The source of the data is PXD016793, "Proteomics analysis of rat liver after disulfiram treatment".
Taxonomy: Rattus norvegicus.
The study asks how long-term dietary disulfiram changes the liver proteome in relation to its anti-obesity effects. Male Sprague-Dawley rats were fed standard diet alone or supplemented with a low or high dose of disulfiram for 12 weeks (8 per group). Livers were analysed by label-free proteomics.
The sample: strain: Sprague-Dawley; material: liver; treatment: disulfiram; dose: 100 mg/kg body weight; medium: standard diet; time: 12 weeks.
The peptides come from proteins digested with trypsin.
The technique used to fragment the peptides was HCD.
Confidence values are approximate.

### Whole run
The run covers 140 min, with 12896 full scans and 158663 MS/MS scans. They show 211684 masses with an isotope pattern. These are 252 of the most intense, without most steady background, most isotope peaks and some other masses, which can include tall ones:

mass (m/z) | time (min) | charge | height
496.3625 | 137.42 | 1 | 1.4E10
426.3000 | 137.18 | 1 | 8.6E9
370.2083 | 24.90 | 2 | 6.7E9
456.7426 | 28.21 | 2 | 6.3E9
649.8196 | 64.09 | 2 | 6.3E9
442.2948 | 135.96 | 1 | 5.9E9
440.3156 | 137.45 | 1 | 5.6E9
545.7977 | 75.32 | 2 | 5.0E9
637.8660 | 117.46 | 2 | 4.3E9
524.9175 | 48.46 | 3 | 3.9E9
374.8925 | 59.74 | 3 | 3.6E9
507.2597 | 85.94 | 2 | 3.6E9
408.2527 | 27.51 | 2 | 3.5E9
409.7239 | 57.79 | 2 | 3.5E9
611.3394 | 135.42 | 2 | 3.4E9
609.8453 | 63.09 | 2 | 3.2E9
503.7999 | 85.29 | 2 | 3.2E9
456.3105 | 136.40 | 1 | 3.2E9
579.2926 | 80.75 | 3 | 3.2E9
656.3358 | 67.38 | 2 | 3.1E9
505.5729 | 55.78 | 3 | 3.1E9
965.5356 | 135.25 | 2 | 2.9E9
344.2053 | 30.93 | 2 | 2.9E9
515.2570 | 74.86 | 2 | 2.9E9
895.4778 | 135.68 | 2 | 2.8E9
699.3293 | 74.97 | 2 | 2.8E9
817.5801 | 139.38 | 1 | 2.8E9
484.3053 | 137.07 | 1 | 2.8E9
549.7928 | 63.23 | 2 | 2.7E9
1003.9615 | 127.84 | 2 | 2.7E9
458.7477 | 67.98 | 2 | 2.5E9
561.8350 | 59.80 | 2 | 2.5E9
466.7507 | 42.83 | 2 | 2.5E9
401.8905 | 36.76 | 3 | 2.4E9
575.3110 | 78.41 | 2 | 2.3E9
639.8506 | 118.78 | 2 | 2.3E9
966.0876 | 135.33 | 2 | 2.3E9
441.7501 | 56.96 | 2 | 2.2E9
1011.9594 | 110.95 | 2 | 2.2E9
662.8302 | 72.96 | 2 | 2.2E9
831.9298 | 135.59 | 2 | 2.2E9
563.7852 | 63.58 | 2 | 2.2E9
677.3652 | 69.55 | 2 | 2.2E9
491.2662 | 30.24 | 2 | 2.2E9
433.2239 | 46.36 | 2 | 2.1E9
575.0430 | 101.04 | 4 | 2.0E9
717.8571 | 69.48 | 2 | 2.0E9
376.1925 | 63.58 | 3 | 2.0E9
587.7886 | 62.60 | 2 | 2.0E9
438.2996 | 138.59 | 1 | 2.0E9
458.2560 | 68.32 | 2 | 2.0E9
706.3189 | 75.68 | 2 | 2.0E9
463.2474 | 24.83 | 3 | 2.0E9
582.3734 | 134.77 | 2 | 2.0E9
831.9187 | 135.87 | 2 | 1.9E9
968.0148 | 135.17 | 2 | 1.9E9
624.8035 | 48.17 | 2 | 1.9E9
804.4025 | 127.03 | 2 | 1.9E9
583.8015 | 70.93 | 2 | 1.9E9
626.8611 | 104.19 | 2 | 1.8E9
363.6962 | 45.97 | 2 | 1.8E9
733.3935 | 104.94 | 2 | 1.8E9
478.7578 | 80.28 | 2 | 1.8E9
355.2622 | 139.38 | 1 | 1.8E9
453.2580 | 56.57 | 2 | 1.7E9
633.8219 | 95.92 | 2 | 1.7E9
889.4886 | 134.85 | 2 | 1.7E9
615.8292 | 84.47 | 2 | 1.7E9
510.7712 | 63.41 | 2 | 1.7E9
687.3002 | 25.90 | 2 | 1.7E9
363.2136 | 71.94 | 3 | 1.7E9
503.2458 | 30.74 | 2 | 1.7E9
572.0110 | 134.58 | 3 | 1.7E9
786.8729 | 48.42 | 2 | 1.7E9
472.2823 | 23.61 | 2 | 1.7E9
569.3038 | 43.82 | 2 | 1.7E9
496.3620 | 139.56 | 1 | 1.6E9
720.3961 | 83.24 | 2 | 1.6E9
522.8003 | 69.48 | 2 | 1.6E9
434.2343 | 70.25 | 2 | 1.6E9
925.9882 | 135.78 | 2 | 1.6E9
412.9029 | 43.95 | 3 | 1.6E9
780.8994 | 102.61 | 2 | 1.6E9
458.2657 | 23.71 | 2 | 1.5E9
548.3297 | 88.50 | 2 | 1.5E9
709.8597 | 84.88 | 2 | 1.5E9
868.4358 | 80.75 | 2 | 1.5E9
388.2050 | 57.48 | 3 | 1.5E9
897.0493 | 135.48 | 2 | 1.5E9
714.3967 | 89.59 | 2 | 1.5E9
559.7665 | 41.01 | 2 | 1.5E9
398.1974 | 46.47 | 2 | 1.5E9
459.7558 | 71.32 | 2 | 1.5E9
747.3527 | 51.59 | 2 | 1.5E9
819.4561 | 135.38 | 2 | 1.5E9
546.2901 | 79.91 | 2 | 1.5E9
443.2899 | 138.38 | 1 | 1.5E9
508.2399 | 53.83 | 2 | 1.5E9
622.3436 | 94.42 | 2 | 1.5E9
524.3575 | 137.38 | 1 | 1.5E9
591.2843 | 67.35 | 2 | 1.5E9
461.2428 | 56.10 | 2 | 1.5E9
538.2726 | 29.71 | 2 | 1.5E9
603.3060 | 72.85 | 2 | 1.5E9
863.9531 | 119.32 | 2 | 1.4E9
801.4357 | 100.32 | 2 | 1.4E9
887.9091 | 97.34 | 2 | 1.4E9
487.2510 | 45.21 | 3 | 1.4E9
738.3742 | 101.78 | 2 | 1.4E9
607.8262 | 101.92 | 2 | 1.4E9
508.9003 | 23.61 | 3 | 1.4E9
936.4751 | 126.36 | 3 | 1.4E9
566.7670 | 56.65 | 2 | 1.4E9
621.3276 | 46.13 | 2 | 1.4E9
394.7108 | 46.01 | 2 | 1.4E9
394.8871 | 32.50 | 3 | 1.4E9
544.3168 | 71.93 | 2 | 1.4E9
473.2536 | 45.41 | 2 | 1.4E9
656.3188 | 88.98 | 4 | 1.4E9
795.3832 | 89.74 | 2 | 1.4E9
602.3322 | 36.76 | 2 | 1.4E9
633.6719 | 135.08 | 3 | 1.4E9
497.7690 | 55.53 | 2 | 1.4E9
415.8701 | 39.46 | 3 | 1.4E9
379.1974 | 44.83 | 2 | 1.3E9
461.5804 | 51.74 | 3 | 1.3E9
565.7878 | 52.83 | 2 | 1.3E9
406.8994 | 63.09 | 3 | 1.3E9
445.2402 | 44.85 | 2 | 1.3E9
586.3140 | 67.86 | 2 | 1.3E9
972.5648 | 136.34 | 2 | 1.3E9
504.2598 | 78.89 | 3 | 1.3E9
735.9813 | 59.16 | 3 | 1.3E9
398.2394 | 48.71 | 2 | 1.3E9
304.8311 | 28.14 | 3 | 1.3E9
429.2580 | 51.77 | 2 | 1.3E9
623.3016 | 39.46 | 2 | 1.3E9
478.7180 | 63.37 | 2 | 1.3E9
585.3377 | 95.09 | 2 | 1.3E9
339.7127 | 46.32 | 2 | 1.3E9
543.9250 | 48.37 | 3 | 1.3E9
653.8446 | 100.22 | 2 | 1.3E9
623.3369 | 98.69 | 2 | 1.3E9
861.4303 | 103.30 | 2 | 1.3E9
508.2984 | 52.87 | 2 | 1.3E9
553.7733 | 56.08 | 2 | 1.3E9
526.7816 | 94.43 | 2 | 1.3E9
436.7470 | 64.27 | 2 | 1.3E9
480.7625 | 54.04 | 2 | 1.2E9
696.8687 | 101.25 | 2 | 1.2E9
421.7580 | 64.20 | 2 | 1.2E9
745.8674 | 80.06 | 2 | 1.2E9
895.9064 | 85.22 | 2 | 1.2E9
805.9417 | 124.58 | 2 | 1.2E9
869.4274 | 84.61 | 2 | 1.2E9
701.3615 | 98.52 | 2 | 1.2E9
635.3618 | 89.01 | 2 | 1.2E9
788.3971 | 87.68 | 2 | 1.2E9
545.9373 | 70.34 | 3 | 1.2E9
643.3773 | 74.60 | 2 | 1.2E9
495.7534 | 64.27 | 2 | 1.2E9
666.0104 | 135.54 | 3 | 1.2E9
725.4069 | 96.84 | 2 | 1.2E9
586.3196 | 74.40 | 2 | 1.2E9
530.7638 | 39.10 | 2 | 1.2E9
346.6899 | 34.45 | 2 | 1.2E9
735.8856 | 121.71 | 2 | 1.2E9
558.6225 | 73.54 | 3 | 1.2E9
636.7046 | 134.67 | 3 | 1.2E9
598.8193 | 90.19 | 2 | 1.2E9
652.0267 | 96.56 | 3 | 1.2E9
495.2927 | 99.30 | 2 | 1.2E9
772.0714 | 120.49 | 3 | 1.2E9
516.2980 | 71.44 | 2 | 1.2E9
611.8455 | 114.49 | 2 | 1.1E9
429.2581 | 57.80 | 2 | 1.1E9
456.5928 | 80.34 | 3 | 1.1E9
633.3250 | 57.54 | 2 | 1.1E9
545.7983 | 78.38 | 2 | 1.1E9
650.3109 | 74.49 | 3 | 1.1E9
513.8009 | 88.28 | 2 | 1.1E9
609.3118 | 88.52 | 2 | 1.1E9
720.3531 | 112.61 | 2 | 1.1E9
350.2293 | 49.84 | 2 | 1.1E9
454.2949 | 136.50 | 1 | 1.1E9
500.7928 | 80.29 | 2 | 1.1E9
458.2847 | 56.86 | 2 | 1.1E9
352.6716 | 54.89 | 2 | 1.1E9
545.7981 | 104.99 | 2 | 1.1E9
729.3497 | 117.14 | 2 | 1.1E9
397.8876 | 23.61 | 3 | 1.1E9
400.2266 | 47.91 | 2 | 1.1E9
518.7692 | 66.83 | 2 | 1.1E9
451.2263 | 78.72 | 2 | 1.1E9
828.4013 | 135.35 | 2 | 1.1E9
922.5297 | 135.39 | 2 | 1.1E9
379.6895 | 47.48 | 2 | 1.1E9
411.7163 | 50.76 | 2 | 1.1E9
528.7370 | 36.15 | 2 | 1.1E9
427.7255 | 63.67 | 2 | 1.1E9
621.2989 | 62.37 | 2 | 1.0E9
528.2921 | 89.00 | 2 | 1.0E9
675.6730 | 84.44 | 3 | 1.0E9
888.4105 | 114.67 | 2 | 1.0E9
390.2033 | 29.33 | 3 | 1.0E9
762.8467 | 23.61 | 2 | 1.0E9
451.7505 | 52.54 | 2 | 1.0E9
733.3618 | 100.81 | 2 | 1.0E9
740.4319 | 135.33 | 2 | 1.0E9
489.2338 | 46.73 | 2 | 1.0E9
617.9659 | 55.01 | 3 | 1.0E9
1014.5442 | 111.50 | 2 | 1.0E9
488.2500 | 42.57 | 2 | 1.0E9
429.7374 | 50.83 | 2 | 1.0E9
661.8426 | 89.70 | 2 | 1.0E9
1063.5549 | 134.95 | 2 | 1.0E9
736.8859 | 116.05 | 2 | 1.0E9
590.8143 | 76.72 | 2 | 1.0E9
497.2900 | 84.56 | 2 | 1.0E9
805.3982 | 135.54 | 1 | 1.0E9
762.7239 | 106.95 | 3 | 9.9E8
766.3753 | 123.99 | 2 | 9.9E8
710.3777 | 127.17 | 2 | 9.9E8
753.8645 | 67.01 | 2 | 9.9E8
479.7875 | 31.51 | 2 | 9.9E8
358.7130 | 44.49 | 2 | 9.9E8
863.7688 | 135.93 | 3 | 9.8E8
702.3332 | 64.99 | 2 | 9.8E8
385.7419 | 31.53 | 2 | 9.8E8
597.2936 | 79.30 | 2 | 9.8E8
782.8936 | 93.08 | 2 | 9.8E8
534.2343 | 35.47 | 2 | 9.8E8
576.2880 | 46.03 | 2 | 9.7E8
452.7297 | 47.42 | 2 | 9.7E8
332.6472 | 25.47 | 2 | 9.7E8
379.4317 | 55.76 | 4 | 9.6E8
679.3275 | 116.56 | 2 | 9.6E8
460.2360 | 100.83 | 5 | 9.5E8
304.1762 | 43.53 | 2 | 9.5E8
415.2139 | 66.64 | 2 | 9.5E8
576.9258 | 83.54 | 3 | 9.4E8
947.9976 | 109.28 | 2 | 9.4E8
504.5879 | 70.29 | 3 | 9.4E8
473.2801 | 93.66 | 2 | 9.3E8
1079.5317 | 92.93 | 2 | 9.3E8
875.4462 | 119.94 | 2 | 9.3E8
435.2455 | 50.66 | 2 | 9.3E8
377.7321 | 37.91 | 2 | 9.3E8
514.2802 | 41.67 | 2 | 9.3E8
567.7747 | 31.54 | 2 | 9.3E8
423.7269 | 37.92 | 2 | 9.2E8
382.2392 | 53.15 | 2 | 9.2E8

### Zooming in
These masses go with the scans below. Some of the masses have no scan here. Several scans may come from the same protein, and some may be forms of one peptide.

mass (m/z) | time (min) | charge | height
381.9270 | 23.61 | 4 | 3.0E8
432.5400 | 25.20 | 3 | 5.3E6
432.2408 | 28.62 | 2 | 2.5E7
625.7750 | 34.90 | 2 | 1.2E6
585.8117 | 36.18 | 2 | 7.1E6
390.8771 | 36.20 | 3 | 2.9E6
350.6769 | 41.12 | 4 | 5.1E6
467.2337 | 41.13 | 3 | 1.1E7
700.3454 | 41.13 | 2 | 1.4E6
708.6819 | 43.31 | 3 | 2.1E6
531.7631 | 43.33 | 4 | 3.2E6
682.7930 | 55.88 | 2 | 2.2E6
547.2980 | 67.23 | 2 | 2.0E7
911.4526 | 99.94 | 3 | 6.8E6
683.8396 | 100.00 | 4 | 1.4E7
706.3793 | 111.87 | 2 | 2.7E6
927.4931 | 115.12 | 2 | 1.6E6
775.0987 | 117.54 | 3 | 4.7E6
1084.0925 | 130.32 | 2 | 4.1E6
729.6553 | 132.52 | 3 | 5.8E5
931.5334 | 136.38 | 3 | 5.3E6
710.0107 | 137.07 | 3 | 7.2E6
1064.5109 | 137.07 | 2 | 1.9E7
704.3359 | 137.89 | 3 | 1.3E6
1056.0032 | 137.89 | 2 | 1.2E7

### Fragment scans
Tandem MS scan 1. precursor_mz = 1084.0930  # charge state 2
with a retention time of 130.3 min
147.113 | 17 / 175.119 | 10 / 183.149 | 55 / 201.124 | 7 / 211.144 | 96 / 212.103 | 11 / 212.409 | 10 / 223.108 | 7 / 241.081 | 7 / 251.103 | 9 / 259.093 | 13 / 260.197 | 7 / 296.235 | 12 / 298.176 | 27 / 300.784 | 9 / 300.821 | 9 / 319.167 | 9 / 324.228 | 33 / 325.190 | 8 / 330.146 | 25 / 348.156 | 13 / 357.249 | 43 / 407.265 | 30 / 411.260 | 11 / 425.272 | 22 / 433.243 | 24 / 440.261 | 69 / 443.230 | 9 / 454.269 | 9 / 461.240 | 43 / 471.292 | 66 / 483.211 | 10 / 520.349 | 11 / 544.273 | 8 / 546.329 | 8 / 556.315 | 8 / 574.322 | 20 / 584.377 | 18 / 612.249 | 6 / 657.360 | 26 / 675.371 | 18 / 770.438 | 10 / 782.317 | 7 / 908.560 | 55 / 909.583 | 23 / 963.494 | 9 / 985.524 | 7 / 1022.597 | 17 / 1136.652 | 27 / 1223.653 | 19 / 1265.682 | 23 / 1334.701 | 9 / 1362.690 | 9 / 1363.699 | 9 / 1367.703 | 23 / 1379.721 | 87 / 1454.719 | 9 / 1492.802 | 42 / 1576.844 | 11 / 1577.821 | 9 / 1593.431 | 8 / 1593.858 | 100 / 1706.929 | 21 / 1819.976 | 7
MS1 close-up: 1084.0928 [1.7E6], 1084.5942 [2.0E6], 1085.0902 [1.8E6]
Match: YSPLITINENNPNLINPIK
ID confidence: 99%
Peak labels:
- 147.113: y1 +K
- 260.197: y2 +I
- 357.249: y3 +P
- 471.292: y4 +N
- 584.377: y5 +I
- 908.560: y8 +PNL
- 1022.597: y9 +N
- 1136.652: y10 +N
- 1265.682: y11 +E
- 1379.721: y12 +N
- 1492.802: y13 +I
- 1593.858: y14 +T
- 1706.929: y15 +I
- 251.103: b2 +YS
- 348.156: b3 +P
- 461.240: b4 +L
- 574.322: b5 +I
- 675.371: b6 +T
- 454.269: y4-17
- 1362.690: y12-17
- 1576.844: y14-17
- 330.146: b3-18
- 443.230: b4-18
- 556.315: b5-18
- 657.360: b6-18
- 770.438: b7-18
- 223.108: a2
- 433.243: a4
- 546.329: a5
- 183.149: int PL-28
- 211.144: int PL
- 212.103: int NP
- 298.176: int SPL
- 324.228: int PLI
- 411.260: int SPLI
- 425.272: int PLIT
- 1363.699: y12-17+i

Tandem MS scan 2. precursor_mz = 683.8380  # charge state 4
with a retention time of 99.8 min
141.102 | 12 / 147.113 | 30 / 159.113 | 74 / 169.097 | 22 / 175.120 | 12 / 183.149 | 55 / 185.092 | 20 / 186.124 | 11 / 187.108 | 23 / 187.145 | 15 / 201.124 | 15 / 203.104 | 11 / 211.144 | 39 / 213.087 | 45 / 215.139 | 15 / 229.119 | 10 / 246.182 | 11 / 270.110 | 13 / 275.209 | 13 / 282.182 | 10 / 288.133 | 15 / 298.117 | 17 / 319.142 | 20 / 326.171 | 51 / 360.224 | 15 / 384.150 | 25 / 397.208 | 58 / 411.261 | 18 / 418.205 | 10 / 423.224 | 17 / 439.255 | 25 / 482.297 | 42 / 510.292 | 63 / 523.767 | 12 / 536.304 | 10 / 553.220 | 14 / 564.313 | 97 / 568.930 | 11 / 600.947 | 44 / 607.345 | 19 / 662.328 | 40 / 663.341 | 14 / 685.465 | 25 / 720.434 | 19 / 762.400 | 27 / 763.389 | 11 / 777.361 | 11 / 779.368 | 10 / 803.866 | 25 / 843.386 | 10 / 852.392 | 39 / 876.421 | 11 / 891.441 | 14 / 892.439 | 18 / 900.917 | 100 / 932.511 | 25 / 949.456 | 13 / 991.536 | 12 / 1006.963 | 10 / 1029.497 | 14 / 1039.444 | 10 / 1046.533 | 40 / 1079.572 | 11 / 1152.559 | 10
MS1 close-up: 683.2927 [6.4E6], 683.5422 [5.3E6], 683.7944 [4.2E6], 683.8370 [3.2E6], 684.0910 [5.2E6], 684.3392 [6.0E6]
Match: APLDIPIPDPPPKDDEMETEQEKK
ID confidence: 99%
Peak labels:
- 147.113: y1 +K
- 275.209: y2 +K
- 762.400: y6
- 891.441: y7 +E
- 803.866: y13^2
- 852.392: y14^2 +P
- 900.917: y15^2 +P
- 600.947: y15^3
- 1006.963: y17^2 +PD
- 169.097: b2 +AP
- 282.182: b3 +L
- 397.208: b4 +D
- 510.292: b5 +I
- 607.345: b6 +P
- 720.434: b7 +I
- 932.511: b9 +PD
- 843.386: y14-18^2
- 141.102: a2
- 482.297: a5
- 326.171: int PLD
- 423.224: int PIPD
- 439.255: int PLDI
- 536.304: int PLDIP

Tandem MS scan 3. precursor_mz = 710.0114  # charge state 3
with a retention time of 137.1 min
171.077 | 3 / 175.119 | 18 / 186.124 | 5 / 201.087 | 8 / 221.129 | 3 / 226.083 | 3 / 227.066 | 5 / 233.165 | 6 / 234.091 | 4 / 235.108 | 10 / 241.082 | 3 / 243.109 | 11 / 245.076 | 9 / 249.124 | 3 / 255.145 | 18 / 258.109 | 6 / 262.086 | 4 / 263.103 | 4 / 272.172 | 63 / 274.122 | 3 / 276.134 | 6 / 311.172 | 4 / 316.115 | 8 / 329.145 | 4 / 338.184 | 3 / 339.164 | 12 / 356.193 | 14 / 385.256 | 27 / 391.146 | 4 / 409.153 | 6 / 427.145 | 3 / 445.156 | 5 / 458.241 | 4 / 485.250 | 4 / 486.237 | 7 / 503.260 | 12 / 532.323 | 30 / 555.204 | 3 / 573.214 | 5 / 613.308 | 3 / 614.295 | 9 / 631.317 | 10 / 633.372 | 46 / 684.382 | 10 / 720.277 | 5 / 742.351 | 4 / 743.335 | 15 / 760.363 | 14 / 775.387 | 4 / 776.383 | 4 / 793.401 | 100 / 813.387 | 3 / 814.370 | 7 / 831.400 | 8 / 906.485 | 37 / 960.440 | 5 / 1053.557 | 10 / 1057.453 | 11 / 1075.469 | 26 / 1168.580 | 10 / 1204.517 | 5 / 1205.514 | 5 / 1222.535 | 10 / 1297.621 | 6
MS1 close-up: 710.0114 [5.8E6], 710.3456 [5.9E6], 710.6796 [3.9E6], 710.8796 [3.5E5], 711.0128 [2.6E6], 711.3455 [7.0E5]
Match: QNLFQEAEDFLC[Carbamidomethyl]TFLPR
ID confidence: 99%
Peak labels:
- 175.119: y1 +R
- 272.172: y2 +P
- 385.256: y3 +L
- 532.323: y4 +F
- 633.372: y5 +T
- 793.401: y6 +C[Carbamidomethyl]
- 906.485: y7 +L
- 1053.557: y8 +F
- 1168.580: y9 +D
- 1297.621: y10 +E
- 813.387: y13^2 +QEA
- 243.109: b2 +QN
- 356.193: b3 +L
- 503.260: b4 +F
- 631.317: b5 +Q
- 760.363: b6 +E
- 831.400: b7 +A
- 960.440: b8 +E
- 1075.469: b9 +D
- 1222.535: b10 +F
- 255.145: y2-17
- 775.387: y6-18
- 776.383: y6-17
- 226.083: b2-17
- 338.184: b3-18
- 339.164: b3-17
- 485.250: b4-18
- 486.237: b4-17
- 613.308: b5-18
- 614.295: b5-17
- 742.351: b6-18
- 743.335: b6-17
- 814.370: b7-17
- 1057.453: b9-18
- 1204.517: b10-18
- 1205.514: b10-17
- 201.087: int EA
- 221.129: int TF-28
- 227.066: int ED-18
- 234.091: int C[Carbamidomethyl]T-28
- 235.108: int DF-28
- 245.076: int ED
- 249.124: int TF
- 258.109: int QE
- 262.086: int C[Carbamidomethyl]T
- 263.103: int DF
- 274.122: int LC[Carbamidomethyl]
- 276.134: int FQ
- 316.115: int AED
- 329.145: int QEA
- 391.146: int C[Carbamidomethyl]TF-18
- 409.153: int C[Carbamidomethyl]TF
- 445.156: int EAED

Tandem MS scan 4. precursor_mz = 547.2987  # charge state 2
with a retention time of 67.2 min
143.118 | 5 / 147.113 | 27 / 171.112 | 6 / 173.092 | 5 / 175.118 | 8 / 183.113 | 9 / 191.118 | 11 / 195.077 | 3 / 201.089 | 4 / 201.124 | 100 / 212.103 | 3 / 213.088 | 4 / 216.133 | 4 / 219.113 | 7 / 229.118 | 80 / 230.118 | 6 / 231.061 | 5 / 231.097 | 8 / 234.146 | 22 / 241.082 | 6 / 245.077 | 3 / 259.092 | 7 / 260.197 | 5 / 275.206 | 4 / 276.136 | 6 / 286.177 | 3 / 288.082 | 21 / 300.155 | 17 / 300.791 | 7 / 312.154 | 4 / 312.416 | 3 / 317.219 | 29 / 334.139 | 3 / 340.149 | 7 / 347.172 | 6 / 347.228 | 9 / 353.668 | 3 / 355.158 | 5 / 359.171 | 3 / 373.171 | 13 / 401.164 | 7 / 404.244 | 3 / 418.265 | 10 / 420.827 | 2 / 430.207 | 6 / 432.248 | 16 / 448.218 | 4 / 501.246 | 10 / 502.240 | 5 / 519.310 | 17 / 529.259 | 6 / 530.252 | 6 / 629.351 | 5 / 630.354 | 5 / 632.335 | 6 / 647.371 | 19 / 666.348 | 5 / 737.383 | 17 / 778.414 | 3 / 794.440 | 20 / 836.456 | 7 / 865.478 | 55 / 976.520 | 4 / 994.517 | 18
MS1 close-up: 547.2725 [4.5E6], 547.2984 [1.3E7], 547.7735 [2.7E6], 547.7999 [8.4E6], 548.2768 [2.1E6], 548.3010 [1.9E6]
Match: VEAFQTAISK
ID confidence: 99%
Peak labels:
- 147.113: y1 +K
- 234.146: y2 +S
- 347.228: y3 +I
- 418.265: y4 +A
- 519.310: y5 +T
- 647.371: y6 +Q
- 794.440: y7 +F
- 865.478: y8 +A
- 994.517: y9 +E
- 229.118: b2 +VE
- 300.155: b3 +A
- 216.133: y2-18
- 201.124: a2
- 173.092: int TA
- 191.118: int AF-28
- 219.113: int AF
- 276.136: int FQ
- 286.177: int TAI
- 347.172: int AFQ
- 448.218: int AFQT

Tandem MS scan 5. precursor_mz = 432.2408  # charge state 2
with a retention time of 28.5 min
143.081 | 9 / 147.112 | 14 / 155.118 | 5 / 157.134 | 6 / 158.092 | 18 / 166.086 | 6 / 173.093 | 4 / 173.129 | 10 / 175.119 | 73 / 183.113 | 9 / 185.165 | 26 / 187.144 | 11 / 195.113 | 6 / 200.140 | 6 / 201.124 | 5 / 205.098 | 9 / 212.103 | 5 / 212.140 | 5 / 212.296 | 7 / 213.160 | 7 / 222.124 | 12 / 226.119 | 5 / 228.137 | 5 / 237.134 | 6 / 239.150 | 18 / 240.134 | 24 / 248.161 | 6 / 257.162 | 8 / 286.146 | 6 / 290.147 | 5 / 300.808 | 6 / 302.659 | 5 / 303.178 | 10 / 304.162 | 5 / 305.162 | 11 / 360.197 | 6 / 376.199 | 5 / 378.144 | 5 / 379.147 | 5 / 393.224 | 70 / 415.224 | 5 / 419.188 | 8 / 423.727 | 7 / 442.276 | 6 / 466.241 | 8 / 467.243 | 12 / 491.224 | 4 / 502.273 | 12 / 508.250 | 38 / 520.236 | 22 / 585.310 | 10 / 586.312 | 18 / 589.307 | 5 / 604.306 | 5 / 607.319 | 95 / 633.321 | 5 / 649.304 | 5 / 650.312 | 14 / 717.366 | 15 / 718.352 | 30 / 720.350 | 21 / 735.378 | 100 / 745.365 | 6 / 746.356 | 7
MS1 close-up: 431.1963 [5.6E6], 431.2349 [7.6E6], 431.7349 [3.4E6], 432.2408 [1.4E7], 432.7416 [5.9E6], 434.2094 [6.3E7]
Match: KQVDAFR
ID confidence: 99%
Peak labels:
- 175.119: y1 +R
- 393.224: y3 +AF
- 508.250: y4 +D
- 607.319: y5 +V
- 304.162: y5^2
- 735.378: y6 +Q
- 257.162: b2 +KQ
- 158.092: y1-17
- 305.162: y2-17
- 376.199: y3-17
- 491.224: y4-17
- 589.307: y5-18
- 717.366: y6-18
- 718.352: y6-17
- 239.150: b2-18
- 240.134: b2-17
- 423.727: precursor-17^2
Apparently also in the isolation window: AASLTEDR (2+), giving b2 143.081, y2 290.147, y3 419.188, y4 520.236, y5 633.321, y6 720.350

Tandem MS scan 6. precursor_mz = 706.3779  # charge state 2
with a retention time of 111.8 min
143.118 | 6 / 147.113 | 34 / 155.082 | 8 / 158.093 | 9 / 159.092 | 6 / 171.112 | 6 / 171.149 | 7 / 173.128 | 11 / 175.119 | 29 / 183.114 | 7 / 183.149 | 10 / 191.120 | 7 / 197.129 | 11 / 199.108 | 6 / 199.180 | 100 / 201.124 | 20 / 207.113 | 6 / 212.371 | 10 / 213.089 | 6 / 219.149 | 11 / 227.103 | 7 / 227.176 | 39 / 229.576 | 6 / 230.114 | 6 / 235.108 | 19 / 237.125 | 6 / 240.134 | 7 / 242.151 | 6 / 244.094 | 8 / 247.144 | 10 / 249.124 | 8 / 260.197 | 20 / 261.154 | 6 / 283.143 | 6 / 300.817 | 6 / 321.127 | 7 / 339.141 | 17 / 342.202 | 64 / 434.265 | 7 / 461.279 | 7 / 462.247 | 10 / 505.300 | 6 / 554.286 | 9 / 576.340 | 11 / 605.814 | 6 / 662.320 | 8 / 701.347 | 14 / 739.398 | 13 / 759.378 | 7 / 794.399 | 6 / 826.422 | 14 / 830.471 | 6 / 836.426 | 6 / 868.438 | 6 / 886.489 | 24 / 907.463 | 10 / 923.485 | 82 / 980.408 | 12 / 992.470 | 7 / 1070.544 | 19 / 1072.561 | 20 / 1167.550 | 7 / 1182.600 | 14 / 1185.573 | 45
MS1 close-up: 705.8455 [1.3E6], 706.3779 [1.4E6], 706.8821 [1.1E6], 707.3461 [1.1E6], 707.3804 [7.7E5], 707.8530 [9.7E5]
Match: LIDFPSYAASSIK
ID confidence: 99%
Peak labels:
- 147.113: y1 +K
- 260.197: y2 +I
- 434.265: y4 +SS
- 505.300: y5 +A
- 576.340: y6 +A
- 739.398: y7 +Y
- 826.422: y8 +S
- 923.485: y9 +P
- 462.247: y9^2
- 1070.544: y10 +F
- 1185.573: y11 +D
- 227.176: b2 +LI
- 342.202: b3 +D
- 836.426: b7
- 907.463: b8 +A
- 1167.550: y11-18
- 199.180: a2
- 173.128: int SI-28
- 183.114: int SI-18
- 201.124: int SI
- 207.113: int YA-28
- 230.114: int AAS
- 235.108: int YA

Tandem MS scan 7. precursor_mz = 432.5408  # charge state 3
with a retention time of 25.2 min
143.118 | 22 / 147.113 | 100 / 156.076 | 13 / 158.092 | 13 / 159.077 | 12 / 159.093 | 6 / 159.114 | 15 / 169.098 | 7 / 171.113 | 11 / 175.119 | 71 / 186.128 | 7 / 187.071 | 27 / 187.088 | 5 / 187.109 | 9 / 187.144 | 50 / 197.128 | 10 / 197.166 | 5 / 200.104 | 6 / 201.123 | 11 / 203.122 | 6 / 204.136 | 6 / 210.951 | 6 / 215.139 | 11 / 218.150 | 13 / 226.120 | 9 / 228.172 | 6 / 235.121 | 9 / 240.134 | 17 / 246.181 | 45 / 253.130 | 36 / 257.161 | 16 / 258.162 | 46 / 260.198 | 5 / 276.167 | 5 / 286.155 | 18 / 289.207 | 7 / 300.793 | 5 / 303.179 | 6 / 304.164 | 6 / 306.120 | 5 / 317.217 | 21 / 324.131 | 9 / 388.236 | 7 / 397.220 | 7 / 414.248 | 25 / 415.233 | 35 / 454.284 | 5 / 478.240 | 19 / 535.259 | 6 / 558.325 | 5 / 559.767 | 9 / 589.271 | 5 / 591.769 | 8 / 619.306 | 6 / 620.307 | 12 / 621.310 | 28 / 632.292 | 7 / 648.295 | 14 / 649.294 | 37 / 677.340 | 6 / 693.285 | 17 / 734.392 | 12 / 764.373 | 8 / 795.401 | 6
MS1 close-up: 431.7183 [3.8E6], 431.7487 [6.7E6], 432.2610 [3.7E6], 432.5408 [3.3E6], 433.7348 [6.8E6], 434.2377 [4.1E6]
Match: IGEHM[Oxidation]EEHGIK
ID confidence: 98%
Peak labels:
- 147.113: y1 +K
- 260.198: y2 +I
- 317.217: y3 +G
- 159.114: y3^2
- 454.284: y4 +H
- 591.769: y10^2
- 171.113: b2 +IG
- 795.401: y7-64
- 559.767: y10-64^2
- 649.294: b6-64
- 143.118: a2

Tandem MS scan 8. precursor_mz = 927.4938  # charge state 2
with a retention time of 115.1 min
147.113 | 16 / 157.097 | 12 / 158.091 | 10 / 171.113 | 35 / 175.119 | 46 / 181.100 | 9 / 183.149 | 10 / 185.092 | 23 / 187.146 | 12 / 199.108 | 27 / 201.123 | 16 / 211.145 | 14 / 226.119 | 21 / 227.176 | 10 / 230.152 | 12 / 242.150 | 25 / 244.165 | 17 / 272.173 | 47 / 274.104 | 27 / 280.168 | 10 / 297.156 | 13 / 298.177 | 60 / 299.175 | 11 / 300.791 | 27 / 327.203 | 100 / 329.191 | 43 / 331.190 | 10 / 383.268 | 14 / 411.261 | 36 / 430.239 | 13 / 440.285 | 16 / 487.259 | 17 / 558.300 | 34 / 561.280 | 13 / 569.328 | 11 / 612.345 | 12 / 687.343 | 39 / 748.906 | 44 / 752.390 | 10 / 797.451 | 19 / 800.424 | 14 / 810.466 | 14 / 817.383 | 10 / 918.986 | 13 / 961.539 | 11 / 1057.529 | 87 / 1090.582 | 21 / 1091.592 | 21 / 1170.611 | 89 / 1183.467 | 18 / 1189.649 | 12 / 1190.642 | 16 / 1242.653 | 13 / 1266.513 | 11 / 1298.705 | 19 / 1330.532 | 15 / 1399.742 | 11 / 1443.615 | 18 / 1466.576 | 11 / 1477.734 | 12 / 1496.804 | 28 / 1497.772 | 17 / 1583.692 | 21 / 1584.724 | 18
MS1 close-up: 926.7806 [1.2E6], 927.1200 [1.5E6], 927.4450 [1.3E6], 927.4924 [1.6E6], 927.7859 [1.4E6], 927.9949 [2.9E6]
Match: [Gln->pyro-Glu]-QFVPTKIEQIEAGTPGR
ID confidence: 99%
Peak labels:
- 175.119: y1 +R
- 329.191: y3 +PG
- 430.239: y4 +T
- 487.259: y5 +G
- 558.300: y6 +A
- 687.343: y7 +E
- 800.424: y8 +I
- 1057.529: y10 +EQ
- 1170.611: y11 +I
- 1298.705: y12 +K
- 1399.742: y13 +T
- 1496.804: y14 +P
- 748.906: y14^2
- 797.451: b7
- 158.091: y1-17
- 918.986: precursor-17^2
- 298.177: int VPT
- 327.203: int PTK
- 440.285: int PTKI
- 569.328: int PTKIE

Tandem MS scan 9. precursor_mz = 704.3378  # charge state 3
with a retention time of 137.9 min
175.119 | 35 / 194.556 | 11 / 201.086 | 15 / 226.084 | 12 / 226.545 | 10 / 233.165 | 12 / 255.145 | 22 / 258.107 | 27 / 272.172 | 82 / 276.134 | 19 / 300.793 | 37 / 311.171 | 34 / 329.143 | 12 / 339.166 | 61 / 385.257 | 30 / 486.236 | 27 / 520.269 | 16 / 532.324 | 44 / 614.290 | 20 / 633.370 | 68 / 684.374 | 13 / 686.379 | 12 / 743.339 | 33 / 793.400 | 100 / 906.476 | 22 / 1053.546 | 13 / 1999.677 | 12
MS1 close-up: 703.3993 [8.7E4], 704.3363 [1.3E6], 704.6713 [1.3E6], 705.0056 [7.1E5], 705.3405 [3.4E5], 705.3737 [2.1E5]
Against scan 3, this peptide measures about 17.02 Da lighter. Recurring here: scan 3's y1, y2, y3, y4, y5, y6, y7 and y8. Moved by the same mass: that scan's b2 to 226.084, b3 to 339.166, b4 to 486.236, b5 to 614.290, b6 to 743.339.
Match: [Gln->pyro-Glu]-QNLFQEAEDFLC[Carbamidomethyl]TFLPR
ID confidence: 99%
Peak labels:
- 175.119: y1 +R
- 272.172: y2 +P
- 385.257: y3 +L
- 532.324: y4 +F
- 633.370: y5 +T
- 793.400: y6 +C[Carbamidomethyl]
- 906.476: y7 +L
- 1053.546: y8 +F
- 226.084: b2 +[Gln->pyro-Glu]-QN
- 339.166: b3 +L
- 486.236: b4 +F
- 614.290: b5 +Q
- 743.339: b6 +E
- 255.145: y2-17
- 311.171: a3
- 201.086: int EA
- 258.107: int QE
- 276.134: int FQ
- 329.143: int QEA

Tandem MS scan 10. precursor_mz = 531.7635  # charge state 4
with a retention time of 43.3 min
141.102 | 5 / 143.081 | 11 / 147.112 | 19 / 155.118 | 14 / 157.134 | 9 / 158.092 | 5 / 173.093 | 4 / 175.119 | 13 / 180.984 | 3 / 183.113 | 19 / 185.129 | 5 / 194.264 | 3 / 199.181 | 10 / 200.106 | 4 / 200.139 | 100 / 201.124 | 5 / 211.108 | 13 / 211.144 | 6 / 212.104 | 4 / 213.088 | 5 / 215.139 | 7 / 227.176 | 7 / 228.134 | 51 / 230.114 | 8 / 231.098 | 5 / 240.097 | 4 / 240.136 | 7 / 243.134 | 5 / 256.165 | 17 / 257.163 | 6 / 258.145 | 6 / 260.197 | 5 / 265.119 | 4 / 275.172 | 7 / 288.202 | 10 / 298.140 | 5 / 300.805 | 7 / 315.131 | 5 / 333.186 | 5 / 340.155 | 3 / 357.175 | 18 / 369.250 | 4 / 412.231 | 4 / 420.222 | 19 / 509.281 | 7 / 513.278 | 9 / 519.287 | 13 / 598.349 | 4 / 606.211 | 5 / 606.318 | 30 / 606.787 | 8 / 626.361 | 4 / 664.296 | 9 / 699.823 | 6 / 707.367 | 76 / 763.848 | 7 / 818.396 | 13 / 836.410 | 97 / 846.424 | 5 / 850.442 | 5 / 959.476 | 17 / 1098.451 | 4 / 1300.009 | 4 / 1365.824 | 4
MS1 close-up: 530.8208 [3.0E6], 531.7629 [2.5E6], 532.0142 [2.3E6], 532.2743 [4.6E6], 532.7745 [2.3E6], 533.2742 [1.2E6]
Match: AALLTQQADSSEDREPHQK
ID confidence: 90%
Peak labels:
- 147.112: y1 +K
- 275.172: y2 +Q
- 412.231: y3 +H
- 509.281: y4 +P
- 606.787: y10^2
- 664.296: y11^2 +D
- 699.823: y12^2 +A
- 763.848: y13^2 +Q
- 143.081: b2 +AA
- 256.165: b3 +L
- 369.250: b4 +L
- 598.349: b6 +TQ
- 257.163: y2-18
- 258.145: y2-17

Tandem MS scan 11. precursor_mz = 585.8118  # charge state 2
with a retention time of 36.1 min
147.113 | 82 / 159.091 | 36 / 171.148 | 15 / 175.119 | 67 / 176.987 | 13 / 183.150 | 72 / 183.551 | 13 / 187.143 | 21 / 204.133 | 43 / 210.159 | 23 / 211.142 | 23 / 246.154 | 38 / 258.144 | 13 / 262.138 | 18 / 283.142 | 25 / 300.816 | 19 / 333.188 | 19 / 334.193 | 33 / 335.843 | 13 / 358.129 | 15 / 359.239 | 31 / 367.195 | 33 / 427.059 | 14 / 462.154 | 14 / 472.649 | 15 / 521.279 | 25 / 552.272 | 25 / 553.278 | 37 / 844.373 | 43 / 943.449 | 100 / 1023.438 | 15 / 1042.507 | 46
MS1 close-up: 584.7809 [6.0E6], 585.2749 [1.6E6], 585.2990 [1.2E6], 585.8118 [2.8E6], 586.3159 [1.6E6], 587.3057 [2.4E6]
Match: KVVYENAYGK
ID confidence: 99%
Peak labels:
- 147.113: y1 +K
- 204.133: y2 +G
- 367.195: y3 +Y
- 552.272: y5 +NA
- 844.373: y7 +YE
- 943.449: y8 +V
- 1042.507: y9 +V
- 210.159: b2-18
- 211.142: b2-17

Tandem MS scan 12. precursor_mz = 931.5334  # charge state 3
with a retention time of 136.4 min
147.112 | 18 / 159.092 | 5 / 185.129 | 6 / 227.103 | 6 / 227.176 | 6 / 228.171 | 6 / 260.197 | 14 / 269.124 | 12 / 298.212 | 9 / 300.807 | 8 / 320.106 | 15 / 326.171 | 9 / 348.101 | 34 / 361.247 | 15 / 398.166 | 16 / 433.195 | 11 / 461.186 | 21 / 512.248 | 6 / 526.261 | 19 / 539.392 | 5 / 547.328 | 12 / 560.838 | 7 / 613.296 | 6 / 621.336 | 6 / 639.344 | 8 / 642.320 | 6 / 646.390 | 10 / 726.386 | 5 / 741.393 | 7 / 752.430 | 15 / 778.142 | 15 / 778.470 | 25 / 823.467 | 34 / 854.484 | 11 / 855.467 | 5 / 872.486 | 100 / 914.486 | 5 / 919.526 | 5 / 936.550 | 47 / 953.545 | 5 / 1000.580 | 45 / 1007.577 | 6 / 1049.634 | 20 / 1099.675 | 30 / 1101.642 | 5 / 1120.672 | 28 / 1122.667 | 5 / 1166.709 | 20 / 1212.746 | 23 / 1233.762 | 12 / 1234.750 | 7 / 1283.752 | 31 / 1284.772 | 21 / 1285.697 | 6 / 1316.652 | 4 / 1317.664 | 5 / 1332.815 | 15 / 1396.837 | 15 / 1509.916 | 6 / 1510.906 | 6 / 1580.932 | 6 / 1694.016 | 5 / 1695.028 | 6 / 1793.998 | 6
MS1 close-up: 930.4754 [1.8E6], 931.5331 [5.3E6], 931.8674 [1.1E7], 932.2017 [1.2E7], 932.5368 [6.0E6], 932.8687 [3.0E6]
Match: C[Pyro-carbamidomethyl]GFLPGNEKLLALLALVKPEVWTLK
ID confidence: 70%
Also possible: another sequence or form [30%]
Peak labels:
- 147.112: y1 +K
- 260.197: y2 +L
- 361.247: y3 +T
- 547.328: y4 +W
- 646.390: y5 +V
- 872.486: y7 +PE
- 1000.580: y8 +K
- 1212.746: y10 +LV
- 1283.752: y11 +A
- 1396.837: y12 +L
- 1509.916: y13 +L
- 1166.709: y21^2
- 348.101: b3 +C[Pyro-carbamidomethyl]GF
- 461.186: b4 +L
- 642.320: b12^2
- 854.484: y7-18
- 855.467: y7-17
- 320.106: a3
- 185.129: int LA
- 227.103: int PE
- 227.176: int LL
- 228.171: int VK
- 269.124: int PGN
- 298.212: int LLA
- 326.171: int PEV
- 398.166: int PGNE
- 512.248: int PEVW
- 526.261: int PGNEK
- 613.296: int PEVWT
- 639.344: int PGNEKL
- 726.386: int PEVWTL
- 159.092: immonium W

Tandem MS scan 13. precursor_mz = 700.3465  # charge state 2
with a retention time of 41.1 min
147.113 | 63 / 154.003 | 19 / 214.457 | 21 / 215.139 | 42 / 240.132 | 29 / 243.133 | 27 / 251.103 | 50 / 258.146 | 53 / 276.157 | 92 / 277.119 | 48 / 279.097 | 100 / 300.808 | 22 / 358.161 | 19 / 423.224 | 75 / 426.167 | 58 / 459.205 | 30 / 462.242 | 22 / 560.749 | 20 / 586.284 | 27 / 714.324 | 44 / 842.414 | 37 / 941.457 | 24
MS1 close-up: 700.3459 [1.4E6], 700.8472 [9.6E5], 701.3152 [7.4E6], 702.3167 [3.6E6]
Match: LEDTVKHDWEK
ID confidence: 99%
Peak labels:
- 147.113: y1 +K
- 276.157: y2 +E
- 462.242: y3 +W
- 714.324: y5 +HD
- 842.414: y6 +K
- 243.133: b2 +LE
- 358.161: b3 +D
- 459.205: b4 +T
- 258.146: y2-18
- 215.139: a2

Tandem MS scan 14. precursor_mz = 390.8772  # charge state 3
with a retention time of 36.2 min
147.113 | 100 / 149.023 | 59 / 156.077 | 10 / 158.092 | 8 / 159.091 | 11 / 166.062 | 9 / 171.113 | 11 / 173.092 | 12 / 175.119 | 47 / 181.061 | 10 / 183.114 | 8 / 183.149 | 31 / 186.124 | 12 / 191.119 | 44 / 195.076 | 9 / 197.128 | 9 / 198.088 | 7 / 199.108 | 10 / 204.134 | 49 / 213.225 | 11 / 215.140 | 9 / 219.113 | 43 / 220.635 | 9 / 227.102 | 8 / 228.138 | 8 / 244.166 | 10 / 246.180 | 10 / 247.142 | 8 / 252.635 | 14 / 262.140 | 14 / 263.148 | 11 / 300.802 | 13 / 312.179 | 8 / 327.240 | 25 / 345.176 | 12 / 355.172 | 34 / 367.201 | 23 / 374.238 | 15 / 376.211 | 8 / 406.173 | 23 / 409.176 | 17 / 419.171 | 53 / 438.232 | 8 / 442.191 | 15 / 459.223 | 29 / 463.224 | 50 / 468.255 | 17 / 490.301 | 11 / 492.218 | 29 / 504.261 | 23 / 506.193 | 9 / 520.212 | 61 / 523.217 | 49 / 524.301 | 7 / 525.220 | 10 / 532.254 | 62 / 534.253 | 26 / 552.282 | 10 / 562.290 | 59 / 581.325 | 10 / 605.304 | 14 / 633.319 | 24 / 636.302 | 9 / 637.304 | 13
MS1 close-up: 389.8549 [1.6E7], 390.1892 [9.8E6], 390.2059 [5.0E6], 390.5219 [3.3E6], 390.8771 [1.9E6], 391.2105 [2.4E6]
Same neutral mass as scan 11, in a different charge state and at about the same time. The peaks in common include scan 11's y1, y2, y3 and y5.
Match: KVVYENAYGK
ID confidence: 99%
Peak labels:
- 147.113: y1 +K
- 204.134: y2 +G
- 367.201: y3 +Y
- 438.232: y4 +A
- 552.282: y5 +N
- 327.240: b3 +KVV
- 490.301: b4 +Y
- 186.124: y2-18
- 463.224: y8-18^2
Apparently also in the isolation window: M[Oxidation]RDILNM[Oxidation]DK (3+), giving y2 262.140, y3 409.176, b3 419.171, y4 523.217, b4 532.254, y5 636.302

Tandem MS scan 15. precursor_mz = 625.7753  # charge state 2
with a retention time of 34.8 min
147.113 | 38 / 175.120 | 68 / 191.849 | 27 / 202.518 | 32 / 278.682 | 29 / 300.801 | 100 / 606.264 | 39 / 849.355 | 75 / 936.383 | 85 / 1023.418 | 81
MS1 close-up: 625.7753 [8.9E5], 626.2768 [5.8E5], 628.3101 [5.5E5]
Match: GGISSGGEGMQDR
ID confidence: 90%
Peak labels:
- 175.120: y1 +R
- 606.264: y5
- 849.355: y8 +GGE
- 936.383: y9 +S
- 1023.418: y10 +S

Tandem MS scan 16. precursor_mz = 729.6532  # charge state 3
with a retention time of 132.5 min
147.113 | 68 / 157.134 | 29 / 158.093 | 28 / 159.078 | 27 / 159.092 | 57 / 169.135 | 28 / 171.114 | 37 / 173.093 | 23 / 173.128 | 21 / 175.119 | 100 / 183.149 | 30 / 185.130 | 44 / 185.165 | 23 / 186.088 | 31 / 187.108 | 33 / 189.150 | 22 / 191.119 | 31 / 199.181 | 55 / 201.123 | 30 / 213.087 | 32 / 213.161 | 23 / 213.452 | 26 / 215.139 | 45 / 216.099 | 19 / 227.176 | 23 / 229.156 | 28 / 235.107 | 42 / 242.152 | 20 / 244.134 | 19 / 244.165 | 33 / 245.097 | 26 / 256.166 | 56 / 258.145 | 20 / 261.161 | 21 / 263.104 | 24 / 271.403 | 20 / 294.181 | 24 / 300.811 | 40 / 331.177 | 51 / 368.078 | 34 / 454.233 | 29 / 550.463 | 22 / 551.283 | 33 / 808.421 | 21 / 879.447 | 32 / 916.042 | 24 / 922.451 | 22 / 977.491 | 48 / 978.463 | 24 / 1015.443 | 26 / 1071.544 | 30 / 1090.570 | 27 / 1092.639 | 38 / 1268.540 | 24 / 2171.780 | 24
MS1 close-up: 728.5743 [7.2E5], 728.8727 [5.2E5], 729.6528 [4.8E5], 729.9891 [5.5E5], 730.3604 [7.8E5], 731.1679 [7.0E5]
Match: unassigned

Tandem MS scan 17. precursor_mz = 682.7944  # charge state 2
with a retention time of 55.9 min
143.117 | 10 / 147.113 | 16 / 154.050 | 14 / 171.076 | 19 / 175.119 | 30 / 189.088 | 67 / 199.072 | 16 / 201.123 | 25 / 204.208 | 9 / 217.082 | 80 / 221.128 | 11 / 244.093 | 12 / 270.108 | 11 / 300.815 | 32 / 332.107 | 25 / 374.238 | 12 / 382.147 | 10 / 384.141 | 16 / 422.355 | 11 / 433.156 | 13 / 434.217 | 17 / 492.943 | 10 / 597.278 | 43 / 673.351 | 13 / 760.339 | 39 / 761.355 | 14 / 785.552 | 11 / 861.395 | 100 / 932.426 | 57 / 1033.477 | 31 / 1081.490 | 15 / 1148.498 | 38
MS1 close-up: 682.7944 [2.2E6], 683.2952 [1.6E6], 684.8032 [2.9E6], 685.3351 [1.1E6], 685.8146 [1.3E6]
Match: SEDTGIYYC[Carbamidomethyl]TR
ID confidence: 90%
Peak labels:
- 175.119: y1 +R
- 932.426: y7
- 1033.477: y8 +T
- 1148.498: y9 +D
- 217.082: b2 +SE
- 332.107: b3 +D
- 433.156: b4 +T
- 199.072: b2-18
- 189.088: a2

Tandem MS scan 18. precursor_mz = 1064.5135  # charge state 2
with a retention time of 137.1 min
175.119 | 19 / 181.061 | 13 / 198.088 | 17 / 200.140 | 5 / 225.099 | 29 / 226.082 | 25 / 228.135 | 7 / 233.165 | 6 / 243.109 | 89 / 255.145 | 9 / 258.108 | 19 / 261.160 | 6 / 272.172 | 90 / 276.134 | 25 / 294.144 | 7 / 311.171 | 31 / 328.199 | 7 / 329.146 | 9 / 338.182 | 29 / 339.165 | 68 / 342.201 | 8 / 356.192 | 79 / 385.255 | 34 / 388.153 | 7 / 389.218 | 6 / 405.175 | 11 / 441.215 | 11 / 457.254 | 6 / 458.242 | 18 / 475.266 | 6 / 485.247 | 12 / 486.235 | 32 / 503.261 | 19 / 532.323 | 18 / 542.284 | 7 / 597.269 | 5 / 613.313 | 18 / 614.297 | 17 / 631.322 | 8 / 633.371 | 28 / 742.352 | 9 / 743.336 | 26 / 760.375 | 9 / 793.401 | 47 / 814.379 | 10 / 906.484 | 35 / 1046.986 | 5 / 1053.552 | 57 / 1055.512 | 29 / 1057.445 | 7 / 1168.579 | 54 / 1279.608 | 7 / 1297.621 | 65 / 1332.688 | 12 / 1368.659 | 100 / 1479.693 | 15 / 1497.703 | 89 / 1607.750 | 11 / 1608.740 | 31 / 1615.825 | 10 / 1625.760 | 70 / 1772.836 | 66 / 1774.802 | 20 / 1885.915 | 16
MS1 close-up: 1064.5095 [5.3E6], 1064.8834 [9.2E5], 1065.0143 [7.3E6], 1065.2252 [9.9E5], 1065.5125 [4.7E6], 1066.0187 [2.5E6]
Same neutral mass as scan 3, at another charge and at about the same time. The peaks in common include scan 3's y3, y4, y5, y6, y7, y8, y9 and y10.
Match: QNLFQEAEDFLC[Carbamidomethyl]TFLPR
ID confidence: 99%
Peak labels:
- 175.119: y1 +R
- 272.172: y2 +P
- 385.255: y3 +L
- 532.323: y4 +F
- 633.371: y5 +T
- 793.401: y6 +C[Carbamidomethyl]
- 906.484: y7 +L
- 1053.552: y8 +F
- 1168.579: y9 +D
- 1297.621: y10 +E
- 1368.659: y11 +A
- 1497.703: y12 +E
- 1625.760: y13 +Q
- 1772.836: y14 +F
- 1885.915: y15 +L
- 243.109: b2 +QN
- 356.192: b3 +L
- 503.261: b4 +F
- 631.322: b5 +Q
- 255.145: y2-17
- 1279.608: y10-18
- 1479.693: y12-18
- 1607.750: y13-18
- 1608.740: y13-17
- 225.099: b2-18
- 226.082: b2-17
- 338.182: b3-18
- 339.165: b3-17
- 485.247: b4-18
- 486.235: b4-17
- 613.313: b5-18
- 614.297: b5-17
- 742.352: b6-18
- 743.336: b6-17
- 814.379: b7-17
- 328.199: a3
- 475.266: a4
- 1055.512: precursor-18^2
- 200.140: int NL-28
- 228.135: int NL
- 233.165: int LF-28
- 258.108: int QE
- 261.160: int LF
- 276.134: int FQ
- 329.146: int QEA
- 389.218: int LFQ
- 405.175: int FQE

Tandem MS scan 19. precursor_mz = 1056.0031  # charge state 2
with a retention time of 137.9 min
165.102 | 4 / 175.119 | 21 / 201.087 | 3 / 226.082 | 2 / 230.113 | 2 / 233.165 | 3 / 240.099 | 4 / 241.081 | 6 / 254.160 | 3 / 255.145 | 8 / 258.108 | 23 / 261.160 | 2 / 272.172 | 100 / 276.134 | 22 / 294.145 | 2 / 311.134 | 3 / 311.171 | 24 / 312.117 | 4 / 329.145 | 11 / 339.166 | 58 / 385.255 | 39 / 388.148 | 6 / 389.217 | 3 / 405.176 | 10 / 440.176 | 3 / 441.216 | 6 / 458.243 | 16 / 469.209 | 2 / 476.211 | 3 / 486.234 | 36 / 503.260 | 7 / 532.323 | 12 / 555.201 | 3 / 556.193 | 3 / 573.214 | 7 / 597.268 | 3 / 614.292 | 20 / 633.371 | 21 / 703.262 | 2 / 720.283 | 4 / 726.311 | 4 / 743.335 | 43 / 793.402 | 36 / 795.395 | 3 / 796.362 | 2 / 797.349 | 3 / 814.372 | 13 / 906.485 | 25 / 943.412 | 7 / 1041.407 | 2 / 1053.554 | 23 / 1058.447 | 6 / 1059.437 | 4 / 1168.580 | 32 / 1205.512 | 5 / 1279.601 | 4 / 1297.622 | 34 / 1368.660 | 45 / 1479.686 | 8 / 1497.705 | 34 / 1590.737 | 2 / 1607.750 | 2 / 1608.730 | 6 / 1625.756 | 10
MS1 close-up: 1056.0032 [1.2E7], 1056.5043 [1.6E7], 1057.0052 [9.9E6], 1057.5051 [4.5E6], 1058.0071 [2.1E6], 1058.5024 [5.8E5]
Same neutral mass as scan 9, in a different charge state and at about the same time. Recurring here: that scan's y1, y2, y3, y4, y5, y6, y7 and y8.
Match: [Gln->pyro-Glu]-QNLFQEAEDFLC[Carbamidomethyl]TFLPR
ID confidence: 99%
Peak labels:
- 175.119: y1 +R
- 272.172: y2 +P
- 385.255: y3 +L
- 532.323: y4 +F
- 633.371: y5 +T
- 793.402: y6 +C[Carbamidomethyl]
- 906.485: y7 +L
- 1053.554: y8 +F
- 1168.580: y9 +D
- 1297.622: y10 +E
- 1368.660: y11 +A
- 1497.705: y12 +E
- 1625.756: y13 +Q
- 226.082: b2 +[Gln->pyro-Glu]-QN
- 339.166: b3 +L
- 486.234: b4 +F
- 614.292: b5 +Q
- 743.335: b6 +E
- 814.372: b7 +A
- 943.412: b8 +E
- 1058.447: b9 +D
- 1205.512: b10 +F
- 254.160: y2-18
- 255.145: y2-17
- 1279.601: y10-18
- 1479.686: y12-18
- 1607.750: y13-18
- 1608.730: y13-17
- 469.209: b4-17
- 597.268: b5-17
- 726.311: b6-17
- 796.362: b7-18
- 797.349: b7-17
- 1041.407: b9-17
- 311.171: a3
- 458.243: a4
- 201.087: int EA
- 230.113: int QE-28
- 233.165: int LF-28
- 240.099: int QE-18
- 258.108: int QE
- 261.160: int LF
- 276.134: int FQ
- 311.134: int QEA-18
- 329.145: int QEA
- 389.217: int LFQ
- 405.176: int FQE
- 476.211: int FQEA
- 503.260: int NLFQ

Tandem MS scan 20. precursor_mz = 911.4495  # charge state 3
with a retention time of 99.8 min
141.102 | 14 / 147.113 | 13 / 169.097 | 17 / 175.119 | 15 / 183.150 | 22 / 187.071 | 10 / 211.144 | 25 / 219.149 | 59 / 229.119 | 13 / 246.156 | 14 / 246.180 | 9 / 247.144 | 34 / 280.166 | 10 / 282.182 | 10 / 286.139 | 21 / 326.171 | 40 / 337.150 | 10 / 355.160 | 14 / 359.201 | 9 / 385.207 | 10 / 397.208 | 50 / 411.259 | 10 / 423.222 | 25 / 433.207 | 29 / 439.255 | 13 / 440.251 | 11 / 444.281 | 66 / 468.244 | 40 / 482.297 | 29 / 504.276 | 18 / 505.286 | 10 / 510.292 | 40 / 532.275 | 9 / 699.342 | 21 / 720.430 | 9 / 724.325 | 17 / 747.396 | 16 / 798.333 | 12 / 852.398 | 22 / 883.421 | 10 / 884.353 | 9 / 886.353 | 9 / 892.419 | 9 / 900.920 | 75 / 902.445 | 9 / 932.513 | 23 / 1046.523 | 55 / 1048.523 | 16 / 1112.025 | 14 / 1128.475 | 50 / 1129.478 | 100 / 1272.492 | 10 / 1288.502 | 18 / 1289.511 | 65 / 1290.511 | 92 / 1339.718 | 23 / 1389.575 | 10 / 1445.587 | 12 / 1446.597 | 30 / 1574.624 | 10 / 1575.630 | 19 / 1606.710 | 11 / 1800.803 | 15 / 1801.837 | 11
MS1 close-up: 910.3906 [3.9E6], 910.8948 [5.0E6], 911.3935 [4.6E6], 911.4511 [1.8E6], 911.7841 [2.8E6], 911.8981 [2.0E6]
The same neutral mass as scan 2, in a different charge state and at about the same time. The peaks in common include that scan's b3, b4, b5, b7, b9, y1, y14^2 and y15^2.
Match: APLDIPIPDPPPKDDEMETEQEKK
ID confidence: 90%
Peak labels:
- 147.113: y1 +K
- 852.398: y14^2
- 900.920: y15^2 +P
- 1112.025: y19^2
- 169.097: b2 +AP
- 282.182: b3 +L
- 397.208: b4 +D
- 510.292: b5 +I
- 720.430: b7 +PI
- 932.513: b9 +PD
- 141.102: a2
- 482.297: a5
- 326.171: int PLD
- 423.222: int PIPD
- 439.255: int PLDI
Apparently also in the isolation window: FVEGVC[Carbamidomethyl]PFC[Carbamidomethyl]GYEEAR (2+), giving y1 175.119, y2 246.156, b2 247.144, b4 433.207, b5 532.275, y6 724.325, y7 884.353, y9 1128.475, y10 1288.502, b12 1445.587, b13 1574.624

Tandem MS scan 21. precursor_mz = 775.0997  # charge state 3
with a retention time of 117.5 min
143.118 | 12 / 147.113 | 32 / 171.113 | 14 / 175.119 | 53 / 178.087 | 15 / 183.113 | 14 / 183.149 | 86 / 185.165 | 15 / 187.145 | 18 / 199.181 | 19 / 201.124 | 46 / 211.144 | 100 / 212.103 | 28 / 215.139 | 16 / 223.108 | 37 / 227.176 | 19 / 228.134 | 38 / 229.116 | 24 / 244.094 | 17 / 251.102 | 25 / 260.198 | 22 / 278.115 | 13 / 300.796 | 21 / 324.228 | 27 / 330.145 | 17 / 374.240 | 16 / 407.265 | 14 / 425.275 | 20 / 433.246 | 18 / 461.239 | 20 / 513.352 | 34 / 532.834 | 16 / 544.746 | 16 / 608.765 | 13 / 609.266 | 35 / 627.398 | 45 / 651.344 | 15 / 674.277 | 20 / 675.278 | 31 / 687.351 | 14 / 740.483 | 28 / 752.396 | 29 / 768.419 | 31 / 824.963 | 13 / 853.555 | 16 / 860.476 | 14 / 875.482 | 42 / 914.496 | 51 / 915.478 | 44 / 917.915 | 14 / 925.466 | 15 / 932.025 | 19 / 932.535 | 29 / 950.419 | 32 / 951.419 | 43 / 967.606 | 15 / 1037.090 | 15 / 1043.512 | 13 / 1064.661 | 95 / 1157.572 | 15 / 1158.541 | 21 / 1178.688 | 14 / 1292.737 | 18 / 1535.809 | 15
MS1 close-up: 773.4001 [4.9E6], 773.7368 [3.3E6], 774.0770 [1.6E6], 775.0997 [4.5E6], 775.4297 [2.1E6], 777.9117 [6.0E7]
Relative to scan 1, this peptide measures about 156.11 Da heavier. The peaks in common include that scan's b2 and b4. Moved by the same mass: scan 1's y3 to 513.352 (y4 here), y4 to 627.398 (y5 here), y5 to 740.483 (y6 here), y8 to 1064.661 (y9 here), y9 to 1178.688 (y10 here).
Match: YSPLITINENNPNLINPIKR
ID confidence: 99%
Peak labels:
- 175.119: y1 +R
- 513.352: y4 +PIK
- 627.398: y5 +N
- 740.483: y6 +I
- 853.555: y7 +L
- 967.606: y8 +N
- 1064.661: y9 +P
- 532.834: y9^2
- 1178.688: y10 +N
- 1292.737: y11 +N
- 1535.809: y13 +NE
- 768.419: y13^2
- 824.963: y14^2 +I
- 875.482: y15^2 +T
- 932.025: y16^2 +I
- 1037.090: y18^2 +PL
- 251.102: b2 +YS
- 461.239: b4 +PL
- 330.145: b3-18
- 223.108: a2
- 433.246: a4
- 324.228: int PLI
- 425.275: int PLIT
- 932.535: y16^2+i
Apparently also in the isolation window: DLC[Carbamidomethyl]GQSATQAMDQYTFELSR (3+), giving y5 651.344, y6 752.396, y8 1043.512, y9 1158.541

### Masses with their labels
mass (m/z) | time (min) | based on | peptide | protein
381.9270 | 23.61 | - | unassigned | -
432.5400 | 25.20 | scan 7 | IGEHM[Oxidation]EEHGIK | Txnrd1
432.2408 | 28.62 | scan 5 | KQVDAFR | Psme2
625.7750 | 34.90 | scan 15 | GGISSGGEGMQDR | Akap8
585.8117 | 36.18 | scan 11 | KVVYENAYGK | Txnrd1
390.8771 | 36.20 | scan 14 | KVVYENAYGK | Txnrd1
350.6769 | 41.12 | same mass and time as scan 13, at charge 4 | LEDTVKHDWEK | Txnrd1
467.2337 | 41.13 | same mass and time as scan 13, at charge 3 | LEDTVKHDWEK | Txnrd1
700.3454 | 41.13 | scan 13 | LEDTVKHDWEK | Txnrd1
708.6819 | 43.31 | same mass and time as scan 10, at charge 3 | AALLTQQADSSEDREPHQK | Elac2
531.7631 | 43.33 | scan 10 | AALLTQQADSSEDREPHQK | Elac2
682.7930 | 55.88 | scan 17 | SEDTGIYYC[Carbamidomethyl]TR | Ig-like domain-containing protein (A0ABK0LLE7)
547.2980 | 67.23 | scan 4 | VEAFQTAISK | Psme2
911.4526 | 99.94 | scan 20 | APLDIPIPDPPPKDDEMETEQEKK | Psme2
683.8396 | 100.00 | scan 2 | APLDIPIPDPPPKDDEMETEQEKK | Psme2
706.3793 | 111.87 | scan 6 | LIDFPSYAASSIK | a variant or close relative of Mt-nd5
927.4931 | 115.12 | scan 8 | [Gln->pyro-Glu]-QFVPTKIEQIEAGTPGR | Txnrd1
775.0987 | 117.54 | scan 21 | YSPLITINENNPNLINPIKR | Mt-nd5
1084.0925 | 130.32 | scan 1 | YSPLITINENNPNLINPIK | Mt-nd5
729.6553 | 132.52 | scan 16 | unassigned | -
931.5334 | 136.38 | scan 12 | C[Pyro-carbamidomethyl]GFLPGNEKLLALLALVKPEVWTLK (uncertain) | Psme2, if the peptide is right
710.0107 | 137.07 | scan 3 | QNLFQEAEDFLC[Carbamidomethyl]TFLPR | Psme2
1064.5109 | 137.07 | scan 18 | QNLFQEAEDFLC[Carbamidomethyl]TFLPR | Psme2
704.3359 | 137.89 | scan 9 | [Gln->pyro-Glu]-QNLFQEAEDFLC[Carbamidomethyl]TFLPR | Psme2
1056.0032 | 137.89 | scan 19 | [Gln->pyro-Glu]-QNLFQEAEDFLC[Carbamidomethyl]TFLPR | Psme2

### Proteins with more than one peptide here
- Scans 1, 6 and 21: 3 peptides of NADH-ubiquinone oxidoreductase chain 5 (Mt-nd5, P11661) or of its close relatives.
- Scans 2, 3, 4, 5, 9, 18, 19 and 20: 4 peptides of Proteasome activator complex subunit 2 (Psme2, Q63798). These scans cover residues 15-38, 62-85 and 156-165 of its 238 residues. Scan 12 may belong here too.
- Scans 7, 8, 11, 13 and 14: 4 peptides of Thioredoxin reductase 1, cytoplasmic (Txnrd1, O89049). These scans cover residues 90-100, 124-133, 236-246 and 250-266 of its 499 residues.